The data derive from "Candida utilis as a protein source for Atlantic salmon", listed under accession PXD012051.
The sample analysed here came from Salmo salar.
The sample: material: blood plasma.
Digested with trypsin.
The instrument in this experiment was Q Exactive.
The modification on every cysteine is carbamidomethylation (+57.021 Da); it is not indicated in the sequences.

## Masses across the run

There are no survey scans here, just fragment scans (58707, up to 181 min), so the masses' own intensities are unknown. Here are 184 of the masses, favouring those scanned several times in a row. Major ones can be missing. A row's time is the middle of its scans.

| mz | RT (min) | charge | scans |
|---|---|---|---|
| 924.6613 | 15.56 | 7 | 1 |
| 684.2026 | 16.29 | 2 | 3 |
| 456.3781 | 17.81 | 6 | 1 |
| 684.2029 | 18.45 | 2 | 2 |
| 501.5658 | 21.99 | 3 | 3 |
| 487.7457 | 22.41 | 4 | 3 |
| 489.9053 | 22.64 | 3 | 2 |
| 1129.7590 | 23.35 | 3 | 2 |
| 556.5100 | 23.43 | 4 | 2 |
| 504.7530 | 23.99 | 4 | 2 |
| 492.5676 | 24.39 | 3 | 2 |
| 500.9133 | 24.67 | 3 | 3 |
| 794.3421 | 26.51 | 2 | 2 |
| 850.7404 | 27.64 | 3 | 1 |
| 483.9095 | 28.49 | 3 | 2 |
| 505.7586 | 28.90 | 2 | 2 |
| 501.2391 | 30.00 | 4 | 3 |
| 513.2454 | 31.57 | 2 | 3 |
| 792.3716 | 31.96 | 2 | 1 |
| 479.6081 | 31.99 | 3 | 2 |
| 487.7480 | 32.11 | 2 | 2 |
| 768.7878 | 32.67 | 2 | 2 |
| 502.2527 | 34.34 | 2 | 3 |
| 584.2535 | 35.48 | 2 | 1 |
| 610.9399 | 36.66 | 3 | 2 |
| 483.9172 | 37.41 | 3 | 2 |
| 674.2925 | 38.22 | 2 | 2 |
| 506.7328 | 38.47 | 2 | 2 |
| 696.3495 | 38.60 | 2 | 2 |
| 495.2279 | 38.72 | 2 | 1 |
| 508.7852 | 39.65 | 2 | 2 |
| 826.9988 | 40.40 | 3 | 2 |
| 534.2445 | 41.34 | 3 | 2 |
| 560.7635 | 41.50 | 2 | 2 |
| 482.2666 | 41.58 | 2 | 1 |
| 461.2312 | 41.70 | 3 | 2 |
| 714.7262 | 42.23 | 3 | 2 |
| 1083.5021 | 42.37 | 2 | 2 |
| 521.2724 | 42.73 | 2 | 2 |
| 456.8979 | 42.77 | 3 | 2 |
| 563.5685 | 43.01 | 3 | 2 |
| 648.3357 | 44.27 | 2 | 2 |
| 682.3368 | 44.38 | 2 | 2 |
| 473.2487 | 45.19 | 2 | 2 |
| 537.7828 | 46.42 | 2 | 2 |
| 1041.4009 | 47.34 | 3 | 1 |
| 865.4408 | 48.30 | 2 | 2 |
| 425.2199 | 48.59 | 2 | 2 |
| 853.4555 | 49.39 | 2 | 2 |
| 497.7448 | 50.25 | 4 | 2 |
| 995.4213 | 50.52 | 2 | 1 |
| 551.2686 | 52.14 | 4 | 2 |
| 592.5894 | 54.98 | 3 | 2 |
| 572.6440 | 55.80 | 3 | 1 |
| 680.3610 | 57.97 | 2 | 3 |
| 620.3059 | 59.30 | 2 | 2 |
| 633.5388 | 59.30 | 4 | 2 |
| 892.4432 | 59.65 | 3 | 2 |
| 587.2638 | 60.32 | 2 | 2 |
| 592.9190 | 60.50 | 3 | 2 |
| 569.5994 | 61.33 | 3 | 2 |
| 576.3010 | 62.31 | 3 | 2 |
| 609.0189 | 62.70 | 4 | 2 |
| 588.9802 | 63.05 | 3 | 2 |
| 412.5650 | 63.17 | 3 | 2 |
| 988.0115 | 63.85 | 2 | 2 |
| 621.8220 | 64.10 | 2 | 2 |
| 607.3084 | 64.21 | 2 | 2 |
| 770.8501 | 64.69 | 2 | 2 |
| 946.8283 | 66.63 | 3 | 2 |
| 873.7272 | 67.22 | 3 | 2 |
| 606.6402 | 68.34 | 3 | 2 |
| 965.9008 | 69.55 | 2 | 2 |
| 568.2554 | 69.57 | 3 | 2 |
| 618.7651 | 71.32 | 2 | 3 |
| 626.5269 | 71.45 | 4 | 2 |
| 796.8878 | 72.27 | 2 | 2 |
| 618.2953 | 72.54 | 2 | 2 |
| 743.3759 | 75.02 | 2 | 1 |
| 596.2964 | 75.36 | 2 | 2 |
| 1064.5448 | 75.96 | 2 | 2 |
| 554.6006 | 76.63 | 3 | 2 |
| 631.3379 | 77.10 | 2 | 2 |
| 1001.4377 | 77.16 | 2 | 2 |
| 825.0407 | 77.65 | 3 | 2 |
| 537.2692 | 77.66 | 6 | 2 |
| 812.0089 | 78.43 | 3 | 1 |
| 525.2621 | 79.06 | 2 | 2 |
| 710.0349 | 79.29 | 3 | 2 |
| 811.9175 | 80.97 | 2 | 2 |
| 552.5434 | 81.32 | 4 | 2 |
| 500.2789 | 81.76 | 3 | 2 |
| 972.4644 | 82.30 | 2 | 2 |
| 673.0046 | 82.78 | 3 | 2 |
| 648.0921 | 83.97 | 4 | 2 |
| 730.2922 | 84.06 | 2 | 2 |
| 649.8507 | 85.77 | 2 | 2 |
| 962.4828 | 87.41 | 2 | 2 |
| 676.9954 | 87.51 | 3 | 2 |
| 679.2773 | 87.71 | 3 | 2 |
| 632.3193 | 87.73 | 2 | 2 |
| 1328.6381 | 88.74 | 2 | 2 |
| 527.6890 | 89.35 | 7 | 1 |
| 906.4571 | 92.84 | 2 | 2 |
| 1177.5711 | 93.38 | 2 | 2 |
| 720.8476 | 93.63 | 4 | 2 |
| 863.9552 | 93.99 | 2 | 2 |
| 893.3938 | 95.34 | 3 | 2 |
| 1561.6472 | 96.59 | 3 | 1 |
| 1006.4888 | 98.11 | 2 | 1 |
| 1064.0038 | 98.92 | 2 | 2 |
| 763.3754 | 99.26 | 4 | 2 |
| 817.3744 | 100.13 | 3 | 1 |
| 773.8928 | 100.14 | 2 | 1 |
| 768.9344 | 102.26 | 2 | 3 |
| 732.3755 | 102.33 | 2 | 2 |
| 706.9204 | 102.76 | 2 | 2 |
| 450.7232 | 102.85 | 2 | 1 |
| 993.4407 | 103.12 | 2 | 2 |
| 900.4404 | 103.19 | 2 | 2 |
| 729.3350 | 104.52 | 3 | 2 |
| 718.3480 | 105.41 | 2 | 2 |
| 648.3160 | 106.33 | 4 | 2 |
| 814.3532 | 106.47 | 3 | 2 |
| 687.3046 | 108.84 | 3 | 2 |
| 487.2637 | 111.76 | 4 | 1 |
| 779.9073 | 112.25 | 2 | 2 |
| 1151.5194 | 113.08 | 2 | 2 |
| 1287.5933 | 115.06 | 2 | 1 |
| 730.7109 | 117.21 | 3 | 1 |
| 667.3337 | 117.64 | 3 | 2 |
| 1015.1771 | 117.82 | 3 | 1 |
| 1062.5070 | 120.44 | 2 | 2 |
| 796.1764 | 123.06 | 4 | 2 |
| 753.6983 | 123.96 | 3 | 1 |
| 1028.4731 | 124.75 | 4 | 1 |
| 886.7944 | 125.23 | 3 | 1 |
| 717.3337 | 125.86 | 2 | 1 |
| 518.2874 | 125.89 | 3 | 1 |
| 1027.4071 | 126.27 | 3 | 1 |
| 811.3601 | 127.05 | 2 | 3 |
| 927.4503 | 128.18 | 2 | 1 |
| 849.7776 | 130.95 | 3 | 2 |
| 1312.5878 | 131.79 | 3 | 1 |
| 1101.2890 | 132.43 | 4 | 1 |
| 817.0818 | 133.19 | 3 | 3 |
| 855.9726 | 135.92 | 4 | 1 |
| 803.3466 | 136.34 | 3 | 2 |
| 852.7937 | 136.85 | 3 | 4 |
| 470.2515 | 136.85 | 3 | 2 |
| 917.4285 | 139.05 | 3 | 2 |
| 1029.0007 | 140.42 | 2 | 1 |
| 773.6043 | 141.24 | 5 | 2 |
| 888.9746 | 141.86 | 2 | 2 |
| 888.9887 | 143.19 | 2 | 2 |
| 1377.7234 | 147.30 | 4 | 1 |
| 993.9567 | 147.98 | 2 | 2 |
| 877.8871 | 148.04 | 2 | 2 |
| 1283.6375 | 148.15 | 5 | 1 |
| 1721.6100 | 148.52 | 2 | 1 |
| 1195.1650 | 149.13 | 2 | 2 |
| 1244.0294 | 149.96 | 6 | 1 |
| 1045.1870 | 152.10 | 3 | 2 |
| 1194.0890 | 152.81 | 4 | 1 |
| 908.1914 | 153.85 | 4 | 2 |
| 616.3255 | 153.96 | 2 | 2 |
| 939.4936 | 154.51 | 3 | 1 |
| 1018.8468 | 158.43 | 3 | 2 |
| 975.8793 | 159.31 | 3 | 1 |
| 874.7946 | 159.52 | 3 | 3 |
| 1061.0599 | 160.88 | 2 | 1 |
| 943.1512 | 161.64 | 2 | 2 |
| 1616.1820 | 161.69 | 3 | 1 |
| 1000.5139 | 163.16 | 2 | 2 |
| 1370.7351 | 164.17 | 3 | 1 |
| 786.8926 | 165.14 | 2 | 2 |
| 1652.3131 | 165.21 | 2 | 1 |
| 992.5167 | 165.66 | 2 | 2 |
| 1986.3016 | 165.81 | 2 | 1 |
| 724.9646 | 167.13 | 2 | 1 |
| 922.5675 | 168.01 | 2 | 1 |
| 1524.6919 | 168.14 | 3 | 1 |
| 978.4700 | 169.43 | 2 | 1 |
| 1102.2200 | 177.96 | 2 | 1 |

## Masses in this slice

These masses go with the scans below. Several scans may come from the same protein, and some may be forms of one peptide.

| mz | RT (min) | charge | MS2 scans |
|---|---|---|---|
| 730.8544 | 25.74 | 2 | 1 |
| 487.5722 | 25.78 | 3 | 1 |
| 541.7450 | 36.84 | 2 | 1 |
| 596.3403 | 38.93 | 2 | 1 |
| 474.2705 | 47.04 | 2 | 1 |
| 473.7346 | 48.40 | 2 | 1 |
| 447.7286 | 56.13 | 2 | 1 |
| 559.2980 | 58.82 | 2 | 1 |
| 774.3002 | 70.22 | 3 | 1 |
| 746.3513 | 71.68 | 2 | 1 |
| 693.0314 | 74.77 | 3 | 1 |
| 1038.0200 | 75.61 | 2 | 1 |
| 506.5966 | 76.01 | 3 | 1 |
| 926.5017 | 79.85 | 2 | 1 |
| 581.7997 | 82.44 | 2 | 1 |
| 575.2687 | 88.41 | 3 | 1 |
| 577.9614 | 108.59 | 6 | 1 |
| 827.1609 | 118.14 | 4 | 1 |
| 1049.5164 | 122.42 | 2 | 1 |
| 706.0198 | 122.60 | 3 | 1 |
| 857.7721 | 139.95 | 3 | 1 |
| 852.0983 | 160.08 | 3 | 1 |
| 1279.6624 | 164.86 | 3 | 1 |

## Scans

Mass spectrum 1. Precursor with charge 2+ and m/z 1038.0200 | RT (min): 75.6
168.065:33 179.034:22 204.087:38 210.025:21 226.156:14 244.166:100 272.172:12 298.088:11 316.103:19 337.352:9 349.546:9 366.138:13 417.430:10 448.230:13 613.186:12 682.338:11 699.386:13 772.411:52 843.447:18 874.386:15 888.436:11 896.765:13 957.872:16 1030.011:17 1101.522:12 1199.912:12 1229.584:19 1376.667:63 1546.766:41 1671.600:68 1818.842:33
Peak labels: y3 +SWR = 448.230, y6 +PIN = 772.411, y7 +A = 843.447, y9 +EE = 1101.522, y10 +Q = 1229.584, y11 +F = 1376.667, y13 +GI = 1546.766, y16 +NSA = 1818.842, b7 = 699.386
Peptide call: KQNSAGIFQEEAPINSWR (0.90)

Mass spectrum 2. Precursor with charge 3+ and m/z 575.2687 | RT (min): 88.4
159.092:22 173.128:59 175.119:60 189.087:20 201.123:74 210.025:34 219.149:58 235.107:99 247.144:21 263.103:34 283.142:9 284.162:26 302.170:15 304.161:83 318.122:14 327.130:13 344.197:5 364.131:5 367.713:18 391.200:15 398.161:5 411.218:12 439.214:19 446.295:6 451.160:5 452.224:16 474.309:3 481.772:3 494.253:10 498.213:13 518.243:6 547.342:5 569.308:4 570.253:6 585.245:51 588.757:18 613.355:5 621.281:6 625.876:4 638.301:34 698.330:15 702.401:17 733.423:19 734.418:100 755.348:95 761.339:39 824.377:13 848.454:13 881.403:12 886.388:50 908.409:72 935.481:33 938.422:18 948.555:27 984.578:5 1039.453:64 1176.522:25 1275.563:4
Peak labels: y1 +R = 175.119, y2 +E = 304.161, y7 = 761.339, y8 +F = 908.409, y9 +M = 1039.453, y10 +H = 1176.522, y10++ = 588.757, y11 +V = 1275.563, y11++ = 638.301, b2 +VF = 247.144, a2 = 219.149, internal AMVH = 439.214
Peptide call: VFAMVHMFGGVEDER (0.99)

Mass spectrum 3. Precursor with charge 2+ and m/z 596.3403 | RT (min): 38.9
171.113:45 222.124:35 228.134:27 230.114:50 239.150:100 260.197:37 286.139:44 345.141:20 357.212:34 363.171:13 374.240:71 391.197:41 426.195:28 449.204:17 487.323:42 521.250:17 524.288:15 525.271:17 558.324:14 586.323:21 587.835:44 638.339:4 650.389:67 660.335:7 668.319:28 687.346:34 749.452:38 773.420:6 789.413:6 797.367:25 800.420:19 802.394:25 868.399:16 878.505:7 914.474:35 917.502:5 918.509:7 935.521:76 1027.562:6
Peak labels: y2 +LK = 260.197, y3 +N = 374.240, y4 +I = 487.323, y5 +Y = 650.389, y6 +V = 749.452, y7 +E = 878.505, y8 +G = 935.521, y3-NH3 = 357.212, y8-H2O = 917.502, b2-H2O = 239.150, b4-NH3 = 426.195, b5-H2O = 524.288, b5-NH3 = 525.271, b6-H2O = 687.346, b7-H2O = 800.420, b8-H2O = 914.474, b9-H2O = 1027.562, precursor-NH3++ = 587.835, internal IN = 228.134, internal GEV = 286.139, internal YIN = 391.197, internal GEVY = 449.204
Peptide call: QKGEVYINLK (0.99)

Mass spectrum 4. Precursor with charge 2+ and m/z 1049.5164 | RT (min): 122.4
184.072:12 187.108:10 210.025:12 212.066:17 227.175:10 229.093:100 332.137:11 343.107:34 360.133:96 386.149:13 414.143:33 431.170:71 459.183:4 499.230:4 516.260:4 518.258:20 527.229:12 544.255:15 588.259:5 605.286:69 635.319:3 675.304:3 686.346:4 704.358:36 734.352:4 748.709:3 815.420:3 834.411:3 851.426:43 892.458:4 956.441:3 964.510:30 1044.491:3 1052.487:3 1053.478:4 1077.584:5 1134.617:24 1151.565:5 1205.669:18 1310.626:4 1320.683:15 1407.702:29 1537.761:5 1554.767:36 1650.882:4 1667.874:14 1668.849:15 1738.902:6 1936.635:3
Peak labels: y4 = 518.258, y5 +S = 605.286, y6 +V = 704.358, y7 +F = 851.426, y8 +L = 964.510, y9 +L = 1077.584, y10 +G = 1134.617, y11 +A = 1205.669, y12 +D = 1320.683, y13 +S = 1407.702, y14 +F = 1554.767, y15 +I = 1667.874, y16 +A = 1738.902, b2 +NN = 229.093, b3 +M = 360.133, b4 +A = 431.170, b5 +I = 544.255, y5-NH3 = 588.259, y6-H2O = 686.346, y14-NH3 = 1537.761, b2-NH3 = 212.066, b3-NH3 = 343.107, b4-NH3 = 414.143, b5-NH3 = 527.229, a3 = 332.137, a5 = 516.260, internal VS = 187.108, internal LL = 227.175, internal SNQE = 459.183
Peptide call: NNMAIFSDAGLLFVSNQEK (0.99)

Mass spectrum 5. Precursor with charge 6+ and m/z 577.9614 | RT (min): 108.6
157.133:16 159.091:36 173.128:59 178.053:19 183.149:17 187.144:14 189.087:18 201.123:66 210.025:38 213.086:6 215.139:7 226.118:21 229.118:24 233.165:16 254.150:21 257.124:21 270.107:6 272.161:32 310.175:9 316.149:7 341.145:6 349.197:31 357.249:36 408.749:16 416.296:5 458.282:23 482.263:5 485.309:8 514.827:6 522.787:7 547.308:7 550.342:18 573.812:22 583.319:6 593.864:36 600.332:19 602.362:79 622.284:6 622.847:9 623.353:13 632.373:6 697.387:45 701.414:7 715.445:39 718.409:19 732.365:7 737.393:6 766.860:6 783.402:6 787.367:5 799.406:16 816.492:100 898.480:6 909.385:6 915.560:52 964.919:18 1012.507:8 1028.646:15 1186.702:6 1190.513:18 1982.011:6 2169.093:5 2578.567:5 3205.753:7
Peak labels: y3 +LKR = 416.296, y5 +GE = 602.362, y6 +L = 715.445, y7 +T = 816.492, y7++ = 408.749, y8 +V = 915.560, y8++ = 458.282, y9 +L = 1028.646, y9++ = 514.827, y10++ +A = 550.342, y11 +S = 1186.702, y11++ = 593.864, b2 +TS = 189.087, b20++ = 964.919, internal ALS-H2O = 254.150, internal ALS = 272.161, immonium W = 159.091
Peptide call: TSTGGTHWGGNDDKGVEATGYALSALVTLGELKR picked at isotope +1 (0.90)

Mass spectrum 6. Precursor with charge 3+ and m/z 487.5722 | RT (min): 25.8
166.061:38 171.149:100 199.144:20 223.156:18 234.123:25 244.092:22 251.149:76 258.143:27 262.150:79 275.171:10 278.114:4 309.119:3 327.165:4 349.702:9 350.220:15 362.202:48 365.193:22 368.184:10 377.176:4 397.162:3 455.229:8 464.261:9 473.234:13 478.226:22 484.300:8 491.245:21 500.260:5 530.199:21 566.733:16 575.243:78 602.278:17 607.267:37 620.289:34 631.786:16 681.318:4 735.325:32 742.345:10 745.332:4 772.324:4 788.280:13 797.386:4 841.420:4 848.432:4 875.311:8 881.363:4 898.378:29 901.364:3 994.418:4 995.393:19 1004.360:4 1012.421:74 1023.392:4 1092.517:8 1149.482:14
Peak labels: y2 +QK = 275.171, y3 +S = 362.202, y4 +E = 491.245, y5 +E = 620.289, y7 +YD = 898.378, y8 +N = 1012.421, y9 +H = 1149.482, y9++ = 575.243, y10++ +I = 631.786, y11++ +V = 681.318, b2 +VV = 199.144, b7 = 841.420, y2-NH3 = 258.143, y4-H2O = 473.234, y5-H2O = 602.278, y8-H2O = 994.418, y8-NH3 = 995.393, y9-NH3++ = 566.733, a2 = 171.149, internal IH-CO = 223.156, internal IH = 251.149, internal NY = 278.114, internal VIH = 350.220, internal IHN = 365.193, internal VIHN = 464.261, internal HNYD = 530.199
Peptide call: VVIHNYDEESQK (0.99)

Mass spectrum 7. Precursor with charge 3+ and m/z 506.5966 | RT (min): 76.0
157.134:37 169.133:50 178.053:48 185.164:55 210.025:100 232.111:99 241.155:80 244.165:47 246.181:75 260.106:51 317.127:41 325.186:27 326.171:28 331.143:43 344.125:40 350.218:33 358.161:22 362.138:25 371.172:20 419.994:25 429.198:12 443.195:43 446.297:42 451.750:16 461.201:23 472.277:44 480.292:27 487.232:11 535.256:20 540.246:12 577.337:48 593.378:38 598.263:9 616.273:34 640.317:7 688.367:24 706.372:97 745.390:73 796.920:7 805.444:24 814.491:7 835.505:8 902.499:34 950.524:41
Peak labels: y2 +VK = 246.181, y4 +TV = 446.297, y5 +M = 577.337, y6 +E = 706.372, y7 +V = 805.444, y8 +P = 902.499, y8++ = 451.750, b3 +GVC = 317.127, b5 +VA = 487.232, b6 +E = 616.273, y6-H2O = 688.367, b6-H2O = 598.263, internal EPV = 326.171, internal CVA = 331.143, internal EMT-H2O = 344.125, internal EMT = 362.138
Peptide call: GVCVAEPVEMTVVK (0.99)

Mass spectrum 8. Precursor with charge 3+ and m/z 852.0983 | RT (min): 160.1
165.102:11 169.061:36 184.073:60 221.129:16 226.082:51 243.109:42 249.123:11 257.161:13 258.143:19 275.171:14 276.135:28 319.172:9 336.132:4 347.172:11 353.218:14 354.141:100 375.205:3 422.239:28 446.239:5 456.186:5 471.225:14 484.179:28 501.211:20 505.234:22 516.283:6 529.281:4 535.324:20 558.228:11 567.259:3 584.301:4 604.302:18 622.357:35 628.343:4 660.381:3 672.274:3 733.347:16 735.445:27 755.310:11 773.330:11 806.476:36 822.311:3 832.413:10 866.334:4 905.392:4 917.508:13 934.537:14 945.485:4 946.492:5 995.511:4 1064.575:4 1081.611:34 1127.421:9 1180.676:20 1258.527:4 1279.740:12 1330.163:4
Peak labels: y2 +QK = 275.171, y3 +F = 422.239, y4 +L = 535.324, y5 +S = 622.357, y6 +L = 735.445, y7 +A = 806.476, y8 +Q = 934.537, y9 +F = 1081.611, y10 +V = 1180.676, y11 +V = 1279.740, b2 +AN(-nh3) = 169.061, b3 +G = 226.082, b4 +Q = 354.141, b5 +F = 501.211, b6 +G = 558.228, b7 +N = 672.274, y2-H2O = 257.161, y2-NH3 = 258.143, y8-NH3 = 917.508, y9-NH3 = 1064.575, b4-H2O = 336.132, b5-NH3 = 484.179, b8-H2O = 755.310, b12-NH3 = 1258.527, internal QF = 276.135, internal FQA = 347.172, internal VFQ = 375.205, internal VFQA = 446.239
Peptide call: AN(-nh3)GQFGNTQCTIVVFQALSLFQK (0.65); alternatively ANGQ(-nh3)FGNTQCTIVVFQALSLFQK (0.05); alternatively something unlisted (0.30)
The site of the modification is ambiguous.

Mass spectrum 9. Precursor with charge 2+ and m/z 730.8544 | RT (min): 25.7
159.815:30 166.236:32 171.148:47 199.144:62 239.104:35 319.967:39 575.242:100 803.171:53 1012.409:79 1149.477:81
Same neutral mass as scan 6, in a different charge state and at about the same time. Shared peaks include scan 6's b2, y8, y9 and y9++.
Peak labels: y8 = 1012.409, y9 +H = 1149.477, y9++ = 575.242, b2 +VV = 199.144, a2 = 171.148
Peptide call: VVIHNYDEESQK (0.90)

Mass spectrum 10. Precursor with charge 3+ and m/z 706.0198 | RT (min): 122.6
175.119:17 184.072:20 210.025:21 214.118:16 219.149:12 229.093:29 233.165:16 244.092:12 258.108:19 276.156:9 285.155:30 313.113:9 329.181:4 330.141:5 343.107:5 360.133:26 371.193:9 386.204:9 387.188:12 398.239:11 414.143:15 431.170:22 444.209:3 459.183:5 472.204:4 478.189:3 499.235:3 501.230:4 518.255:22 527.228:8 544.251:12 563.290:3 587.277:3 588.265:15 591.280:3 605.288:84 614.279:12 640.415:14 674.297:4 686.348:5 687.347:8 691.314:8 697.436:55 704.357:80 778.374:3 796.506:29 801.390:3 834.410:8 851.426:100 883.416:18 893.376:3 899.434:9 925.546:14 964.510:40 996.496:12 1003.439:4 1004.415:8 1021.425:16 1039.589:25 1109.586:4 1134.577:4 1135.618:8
Peak labels: y2 +EK = 276.156, y4 +NQ = 518.255, y5 +S = 605.288, y6 +V = 704.357, y7 +F = 851.426, y8 +L = 964.510, b2 +NN = 229.093, y3-H2O = 386.204, y3-NH3 = 387.188, y4-NH3 = 501.230, y5-H2O = 587.277, y5-NH3 = 588.265, y6-H2O = 686.348, internal DAG = 244.092, internal QE = 258.108, internal SNQ = 330.141, internal SNQE = 459.183, y6-H2O iso1 = 687.347
Peptide call: NNM(ox)AIFSDAGLLFVSNQEK picked at isotope +2 (0.90)

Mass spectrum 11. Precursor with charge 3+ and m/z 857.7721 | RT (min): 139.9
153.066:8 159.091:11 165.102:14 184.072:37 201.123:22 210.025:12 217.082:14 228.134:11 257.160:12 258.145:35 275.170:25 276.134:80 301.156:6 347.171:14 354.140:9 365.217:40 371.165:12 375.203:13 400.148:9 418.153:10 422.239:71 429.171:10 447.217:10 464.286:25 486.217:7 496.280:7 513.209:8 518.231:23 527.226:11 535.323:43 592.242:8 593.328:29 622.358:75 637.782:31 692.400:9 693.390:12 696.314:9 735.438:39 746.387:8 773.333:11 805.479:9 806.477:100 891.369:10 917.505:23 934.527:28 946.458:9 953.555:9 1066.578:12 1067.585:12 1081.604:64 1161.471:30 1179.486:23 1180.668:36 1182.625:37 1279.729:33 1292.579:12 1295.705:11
Peak labels: y2 +QK = 275.170, y3 +F = 422.239, y4 +L = 535.323, y5 +S = 622.358, y6 +L = 735.438, y7 +A = 806.477, y8 +Q = 934.527, y9 +F = 1081.604, y10 +V = 1180.668, y11 +V = 1279.729, b4 = 371.165, b5 +F = 518.231, b11 = 1179.486, b12 +I = 1292.579, y2-H2O = 257.160, y2-NH3 = 258.145, y8-NH3 = 917.505, b4-NH3 = 354.140, b8-NH3 = 773.333, b11-H2O = 1161.471, internal LS = 201.123, internal QF = 276.134, internal FQA = 347.171, internal VFQ = 375.203
Peptide call: ANGQFGNTQCTIVVFQALSLFQK (0.99)

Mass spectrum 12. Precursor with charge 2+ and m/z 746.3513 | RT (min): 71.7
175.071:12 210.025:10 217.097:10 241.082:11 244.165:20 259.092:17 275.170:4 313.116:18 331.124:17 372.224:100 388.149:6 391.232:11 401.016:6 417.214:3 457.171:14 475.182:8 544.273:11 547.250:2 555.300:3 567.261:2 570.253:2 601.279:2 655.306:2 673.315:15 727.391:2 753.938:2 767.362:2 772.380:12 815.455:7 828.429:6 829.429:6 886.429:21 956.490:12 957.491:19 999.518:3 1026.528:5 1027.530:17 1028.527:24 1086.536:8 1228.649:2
Peak labels: y3 +GAK = 275.170, y4 +P = 372.224, y6 +GD = 544.273, y7 +E = 673.315, y8 +V = 772.380, y9 +N = 886.429, y10 +L = 999.518, y11 +S = 1086.536, b2 +EE = 259.092, y7-H2O = 655.306, b2-H2O = 241.082, b3-H2O = 388.149, b4-H2O = 475.182
Peptide call: EEFSLNVEGDPGAK (0.99)

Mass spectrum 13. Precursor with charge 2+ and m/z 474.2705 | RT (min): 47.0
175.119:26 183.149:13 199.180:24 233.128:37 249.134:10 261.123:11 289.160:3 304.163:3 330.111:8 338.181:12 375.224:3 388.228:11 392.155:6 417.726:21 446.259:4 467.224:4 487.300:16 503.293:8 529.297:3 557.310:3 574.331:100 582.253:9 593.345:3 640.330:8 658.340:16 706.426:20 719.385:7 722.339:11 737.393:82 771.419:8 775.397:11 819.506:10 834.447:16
Peak labels: y1 +R = 175.119, y2 +N = 289.160, y3 +V = 388.228, y4 +V = 487.300, y5 +S = 574.331, y6 +Y = 737.393, y7 +P = 834.447, y7++ = 417.726, y5-NH3 = 557.310, y6-H2O = 719.385, a2 = 183.149, internal PY-CO = 233.128, internal PY = 261.123
Peptide call: LPYSVVNR (0.99)

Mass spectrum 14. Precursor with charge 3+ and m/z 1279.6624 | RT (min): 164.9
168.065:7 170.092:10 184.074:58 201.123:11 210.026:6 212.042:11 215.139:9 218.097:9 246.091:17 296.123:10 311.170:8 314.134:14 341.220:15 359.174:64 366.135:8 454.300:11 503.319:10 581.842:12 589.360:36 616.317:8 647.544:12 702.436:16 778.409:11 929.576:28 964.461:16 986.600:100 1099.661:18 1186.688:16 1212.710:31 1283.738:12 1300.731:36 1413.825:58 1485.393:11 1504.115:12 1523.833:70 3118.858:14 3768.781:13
Peak labels: y5 = 589.360, y6 +L = 702.436, y9 +GAV = 929.576, y10 +G = 986.600, y11 +I = 1099.661, y12 +S = 1186.688, y13 +N = 1300.731, y14 +I = 1413.825, b2 +NM = 246.091, b3 +L = 359.174, y13-NH3 = 1283.738, a2 = 218.097, internal TV = 201.123, internal IT = 215.139, internal PDT-H2O = 296.123, internal PDT = 314.134, internal GAVL = 341.220
Peptide call: NMLPDTVSSTYITIEGDSLADTVINSIGGAVLSELIK (0.90)

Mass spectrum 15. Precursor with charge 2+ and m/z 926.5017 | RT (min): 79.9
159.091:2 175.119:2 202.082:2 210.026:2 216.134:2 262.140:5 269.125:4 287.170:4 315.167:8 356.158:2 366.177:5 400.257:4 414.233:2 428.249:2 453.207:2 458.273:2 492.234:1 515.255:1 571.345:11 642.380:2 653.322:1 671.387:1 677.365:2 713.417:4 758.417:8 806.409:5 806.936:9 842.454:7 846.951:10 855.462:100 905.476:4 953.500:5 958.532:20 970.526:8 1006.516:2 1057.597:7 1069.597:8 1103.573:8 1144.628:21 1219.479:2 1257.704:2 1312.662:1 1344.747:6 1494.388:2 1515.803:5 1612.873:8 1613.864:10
Peak labels: y1 +R = 175.119, y4 +SPV = 458.273, y6 +VN = 671.387, y7 +S = 758.417, y9 +SL = 958.532, y10 +V = 1057.597, y11 +S = 1144.628, y12 +I = 1257.704, y13 +S = 1344.747, y15 +GN = 1515.803, y16 +P = 1612.873, y16++ = 806.936, y17++ +P = 855.462, y17-NH3++ = 846.951, internal NS = 202.082, internal PGN = 269.125, internal NSI = 315.167, internal PGNS = 356.158, internal PPGN = 366.177, internal LSVN = 414.233, internal PPGNS = 453.207, y16 iso1 = 1613.864
Peptide call: AAPPGNSISVSLSVNSPVR (0.99)

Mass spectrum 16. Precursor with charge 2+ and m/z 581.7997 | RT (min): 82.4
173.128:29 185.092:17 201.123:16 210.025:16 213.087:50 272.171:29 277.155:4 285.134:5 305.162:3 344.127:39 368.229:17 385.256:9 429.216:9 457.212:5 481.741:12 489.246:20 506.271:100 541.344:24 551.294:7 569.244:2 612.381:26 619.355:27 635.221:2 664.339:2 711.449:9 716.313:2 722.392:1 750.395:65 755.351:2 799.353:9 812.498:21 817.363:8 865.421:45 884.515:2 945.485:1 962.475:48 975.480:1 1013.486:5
Peak labels: y4 = 506.271, y5 +L = 619.355, y6 +M = 750.395, y7 +D = 865.421, y8 +P = 962.475, y8++ = 481.741, b2 +VT = 201.123, y2-NH3 = 305.162, y4-NH3 = 489.246, a2 = 173.128, internal PS = 185.092, internal PD = 213.087, internal PDM = 344.127, internal MLPS = 429.216, internal PDML = 457.212
Peptide call: VTPDMLPSFR (0.99)

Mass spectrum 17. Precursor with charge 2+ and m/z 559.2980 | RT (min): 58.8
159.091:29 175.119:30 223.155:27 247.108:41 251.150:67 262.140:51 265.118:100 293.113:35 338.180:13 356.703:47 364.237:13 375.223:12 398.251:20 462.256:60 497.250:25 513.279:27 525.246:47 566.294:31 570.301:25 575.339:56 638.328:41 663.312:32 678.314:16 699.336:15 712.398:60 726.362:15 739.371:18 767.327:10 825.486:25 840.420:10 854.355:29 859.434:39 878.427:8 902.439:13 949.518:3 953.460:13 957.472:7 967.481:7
Peak labels: y2 +DK = 262.140, y3 +L = 375.223, y4 +S = 462.256, y5 +L = 575.339, y6 +H = 712.398, y6++ = 356.703, y7 +I = 825.486, b2 +EY = 293.113, b4-H2O = 525.246, b5-H2O = 638.328, a2 = 265.118, internal IH-CO = 223.155, internal IH = 251.150, internal HLS = 338.180, internal IHL = 364.237
Peptide call: EYIHLSLDK (0.99)

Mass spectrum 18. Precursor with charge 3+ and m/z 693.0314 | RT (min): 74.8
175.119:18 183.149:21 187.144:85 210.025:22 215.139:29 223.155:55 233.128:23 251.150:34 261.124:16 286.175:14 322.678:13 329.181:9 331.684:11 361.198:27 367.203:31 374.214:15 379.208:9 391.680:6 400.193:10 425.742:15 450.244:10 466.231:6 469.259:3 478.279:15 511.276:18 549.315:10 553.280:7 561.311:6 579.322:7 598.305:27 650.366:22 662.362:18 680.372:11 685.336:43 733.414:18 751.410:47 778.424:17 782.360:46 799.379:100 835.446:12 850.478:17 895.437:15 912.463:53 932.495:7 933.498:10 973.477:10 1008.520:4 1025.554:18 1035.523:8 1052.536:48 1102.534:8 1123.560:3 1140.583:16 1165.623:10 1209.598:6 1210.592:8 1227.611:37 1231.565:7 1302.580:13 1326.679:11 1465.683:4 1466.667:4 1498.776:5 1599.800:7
Peak labels: y1 +R = 175.119, y3 +QA = 374.214, y4 +H = 511.276, y5 +S = 598.305, y6 +S = 685.336, y7 +N = 799.379, y7++ = 400.193, y8 +L = 912.463, y9 +L = 1025.554, y10 +D = 1140.583, y11 +S = 1227.611, y12 +V = 1326.679, y15 +TTA = 1599.800, b2 +HI = 251.150, b3 +Q = 379.208, b4 +V = 478.279, b5 +T = 579.322, b6 +T = 680.372, b7 +A = 751.410, b8 +V = 850.478, b8++ = 425.742, b9++ +S = 469.259, b10 +D = 1052.536, b11 +L = 1165.623, y7-NH3 = 782.360, y7-NH3++ = 391.680, y8-NH3 = 895.437, y9-NH3 = 1008.520, y11-H2O = 1209.598, b3-H2O = 361.198, b5-H2O = 561.311, b6-H2O = 662.362, b6-H2O++ = 331.684, b7-H2O++ = 367.203, a2 = 223.155, internal QVT = 329.181, y11-H2O iso1 = 1210.592
Peptide call: HIQVTTAVSDLLNSSHQAR (0.99)
Likely co-fragmented peptide: KVMIKPYKPMTFVQTDKPIYNPGQTVQFR, 5+, precursor 691.77. Ions: y3 = 450.244, y4 = 549.315, y5 = 650.366, y6 = 778.424, y7 = 835.446, y8 = 932.495

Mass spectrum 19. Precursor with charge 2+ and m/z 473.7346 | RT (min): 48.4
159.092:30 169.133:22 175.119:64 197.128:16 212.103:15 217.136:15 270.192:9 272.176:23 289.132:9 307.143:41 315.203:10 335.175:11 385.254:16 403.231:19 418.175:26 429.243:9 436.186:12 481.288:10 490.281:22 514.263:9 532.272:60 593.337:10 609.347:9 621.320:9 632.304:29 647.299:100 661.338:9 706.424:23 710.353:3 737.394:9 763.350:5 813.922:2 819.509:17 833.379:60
Peak labels: y1 +R = 175.119, y3 +VE = 403.231, y4 +E = 532.272, y5 +D = 647.299, y6 +W = 833.379, y4-H2O = 514.263, a2 = 272.176, immonium W = 159.092
Peptide call: IWDEVER (0.98)

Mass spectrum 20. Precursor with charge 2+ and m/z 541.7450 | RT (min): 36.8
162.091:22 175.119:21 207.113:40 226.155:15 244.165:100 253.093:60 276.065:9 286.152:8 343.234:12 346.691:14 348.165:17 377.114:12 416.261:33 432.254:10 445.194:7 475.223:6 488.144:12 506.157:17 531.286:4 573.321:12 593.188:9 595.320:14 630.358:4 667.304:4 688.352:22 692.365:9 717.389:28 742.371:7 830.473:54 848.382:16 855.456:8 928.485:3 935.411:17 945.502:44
Peak labels: y2 +PK = 244.165, y3 +V = 343.234, y5 +TE = 573.321, y6 +D = 688.352, y7 +C = 848.382, y8 +S = 935.411, y2-H2O = 226.155, a2 = 207.113, internal CDT = 377.114, internal DTEV = 445.194, internal CDTE = 506.157
Peptide call: FSCDTEVPK (0.99)
Likely co-fragmented peptide: HDISVDIQR, 2+, precursor 541.78. Ions: y1 = 175.119, b2 = 253.093, y3 = 416.261, y4 = 531.286, y5 = 630.358, b6 = 667.304, y6 = 717.389, y7 = 830.473, y8 = 945.502

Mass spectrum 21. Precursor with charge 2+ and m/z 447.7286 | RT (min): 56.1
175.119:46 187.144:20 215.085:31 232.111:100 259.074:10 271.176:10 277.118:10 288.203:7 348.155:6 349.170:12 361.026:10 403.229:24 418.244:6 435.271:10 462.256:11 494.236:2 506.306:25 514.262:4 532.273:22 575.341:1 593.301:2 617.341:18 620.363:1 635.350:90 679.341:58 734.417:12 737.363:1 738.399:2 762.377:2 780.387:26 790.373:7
Peak labels: y1 +R = 175.119, y2 +L = 288.203, y3 +F = 435.271, y4 +A = 506.306, y5 +E = 635.350, y6 +V = 734.417, y2-NH3 = 271.176, y3-NH3 = 418.244, y5-H2O = 617.341, a2 = 232.111, internal EAF = 348.155
Peptide call: CVEAFLR (0.99)
Likely co-fragmented peptide: LTFEVER, 2+, precursor 447.24. Ions: y3 = 403.229, y4 = 532.273, y5 = 679.341, y6 = 780.387

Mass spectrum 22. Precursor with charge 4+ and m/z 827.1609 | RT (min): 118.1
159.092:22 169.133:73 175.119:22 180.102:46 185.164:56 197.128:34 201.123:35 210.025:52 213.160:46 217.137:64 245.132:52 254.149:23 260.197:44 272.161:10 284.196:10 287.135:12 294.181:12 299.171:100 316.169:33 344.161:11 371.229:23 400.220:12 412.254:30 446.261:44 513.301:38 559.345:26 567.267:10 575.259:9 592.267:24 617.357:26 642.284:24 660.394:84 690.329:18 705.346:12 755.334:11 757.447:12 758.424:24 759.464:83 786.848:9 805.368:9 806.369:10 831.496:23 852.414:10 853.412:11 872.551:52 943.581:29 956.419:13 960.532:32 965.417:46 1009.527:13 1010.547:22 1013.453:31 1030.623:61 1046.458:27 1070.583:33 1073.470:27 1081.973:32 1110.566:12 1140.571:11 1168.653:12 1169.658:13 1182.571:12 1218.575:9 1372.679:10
Peak labels: y2 +LK = 260.197, y4 +GE = 446.261, y5 +L = 559.345, y6 +T = 660.394, y7 +V = 759.464, y8 +L = 872.551, y9 +A = 943.581, y10 +S = 1030.623, b7 = 642.284, b21++ = 1046.458, b22++ +A = 1081.973, y3-H2O = 371.229, b20-NH3++ = 956.419, b22-NH3++ = 1073.470, internal ALS-H2O = 254.149, internal ALS = 272.161, internal ALV = 284.196, internal DKGV = 400.220, immonium W = 159.092
Peptide call: TSTGGTHWGGNDDKGVEATGYALSALVTLGELK (0.90)

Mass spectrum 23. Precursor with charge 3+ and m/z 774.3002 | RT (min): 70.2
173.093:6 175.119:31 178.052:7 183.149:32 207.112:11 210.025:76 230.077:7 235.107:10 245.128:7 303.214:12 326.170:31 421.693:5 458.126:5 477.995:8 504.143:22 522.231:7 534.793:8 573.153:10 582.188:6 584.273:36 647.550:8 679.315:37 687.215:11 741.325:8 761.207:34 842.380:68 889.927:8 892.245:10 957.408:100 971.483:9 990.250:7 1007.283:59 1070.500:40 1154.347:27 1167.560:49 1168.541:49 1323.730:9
Peak labels: y1 +R = 175.119, y2 +K = 303.214, y5 +SCE = 679.315, y6 +Y = 842.380, y6++ = 421.693, y7 +D = 957.408, y8 +L = 1070.500, y9 +P = 1167.560, y9++ = 584.273, b3 +CCH = 458.126, b4 +D = 573.153, b6 +GM = 761.207, b7 +M = 892.245, b8 +D = 1007.283, b8++ = 504.143, b9 +F = 1154.347, internal FP = 245.128, internal PLD = 326.170
Peptide call: CCHDGMMDFPLDYSCEKR (0.99)

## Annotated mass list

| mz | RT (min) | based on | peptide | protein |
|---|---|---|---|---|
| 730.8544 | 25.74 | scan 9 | VVIHNYDEESQK | Complement C3 (A0A1S3LZ12) |
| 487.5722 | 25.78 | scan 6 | VVIHNYDEESQK | Complement C3 (A0A1S3LZ12) |
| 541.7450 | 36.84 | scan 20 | FSCDTEVPK | Complement C3 (A0A1S3LZ12) |
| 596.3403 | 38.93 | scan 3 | QKGEVYINLK | Complement C3 (A0A1S3LZ12) |
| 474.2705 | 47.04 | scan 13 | LPYSVVNR | Complement C3 (A0A1S3LZ12) |
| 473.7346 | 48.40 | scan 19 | IWDEVER | Complement C3 (A0A1S3LZ12) |
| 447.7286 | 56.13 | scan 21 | CVEAFLR | Complement C3 (A0A1S3LZ12) |
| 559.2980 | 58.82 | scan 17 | EYIHLSLDK | Complement C3 (A0A1S3LZ12) |
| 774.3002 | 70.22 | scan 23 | CCHDGMMDFPLDYSCEKR | Complement C3 (A0A1S3LZ12) |
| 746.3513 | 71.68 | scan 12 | EEFSLNVEGDPGAK | Complement C3 (A0A1S3LZ12) |
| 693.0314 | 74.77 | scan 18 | HIQVTTAVSDLLNSSHQAR | Complement C3 (A0A1S3LZ12) |
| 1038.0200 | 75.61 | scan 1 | KQNSAGIFQEEAPINSWR | Complement C3 (A0A1S3LZ12) |
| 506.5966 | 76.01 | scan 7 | GVCVAEPVEMTVVK | Complement C3 (A0A1S3LZ12) |
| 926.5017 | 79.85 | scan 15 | AAPPGNSISVSLSVNSPVR | Complement C3 (A0A1S3LZ12) |
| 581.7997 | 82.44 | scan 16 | VTPDMLPSFR | Complement C3 (A0A1S3LZ12) |
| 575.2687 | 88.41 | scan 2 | VFAMVHMFGGVEDER | Complement C3 (A0A1S3LZ12) |
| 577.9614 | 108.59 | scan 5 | TSTGGTHWGGNDDKGVEATGYALSALVTLGELKR picked at isotope +1 | Complement C3 (A0A1S3LZ12) |
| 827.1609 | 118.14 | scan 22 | TSTGGTHWGGNDDKGVEATGYALSALVTLGELK | Complement C3 (A0A1S3LZ12) |
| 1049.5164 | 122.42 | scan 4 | NNMAIFSDAGLLFVSNQEK | Complement C3 (A0A1S3LZ12) |
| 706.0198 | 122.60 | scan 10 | NNM(ox)AIFSDAGLLFVSNQEK picked at isotope +2 | Complement C3 (A0A1S3LZ12) |
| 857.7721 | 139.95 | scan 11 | ANGQFGNTQCTIVVFQALSLFQK | Complement C3 (A0A1S3LZ12) |
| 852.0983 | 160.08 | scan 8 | AN(-nh3)GQFGNTQCTIVVFQALSLFQK (uncertain) | Complement C3 (A0A1S3LZ12), if the peptide is right |
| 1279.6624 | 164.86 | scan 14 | NMLPDTVSSTYITIEGDSLADTVINSIGGAVLSELIK | Complement C3 (A0A1S3LZ12) |

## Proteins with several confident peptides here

- Scans 1, 2, 3, 4, 5, 6, 7, 9, 10, 11, 12, 13, 14, 15, 16, 17, 18, 19, 20, 21, 22 and 23: 20 peptides of Complement C3 (LOC106569365, A0A1S3LZ12). These scans cover residues 412-430, 445-453, 512-521, 569-582, 606-612, 624-642, 649-657, 683-700, 710-716, 805-818, 826-833, 840-851, 943-989, 1070-1084, 1095-1112, 1197-1230, 1244-1266 and 1269-1287 of its 1642 residues. Scan 8 may belong here too.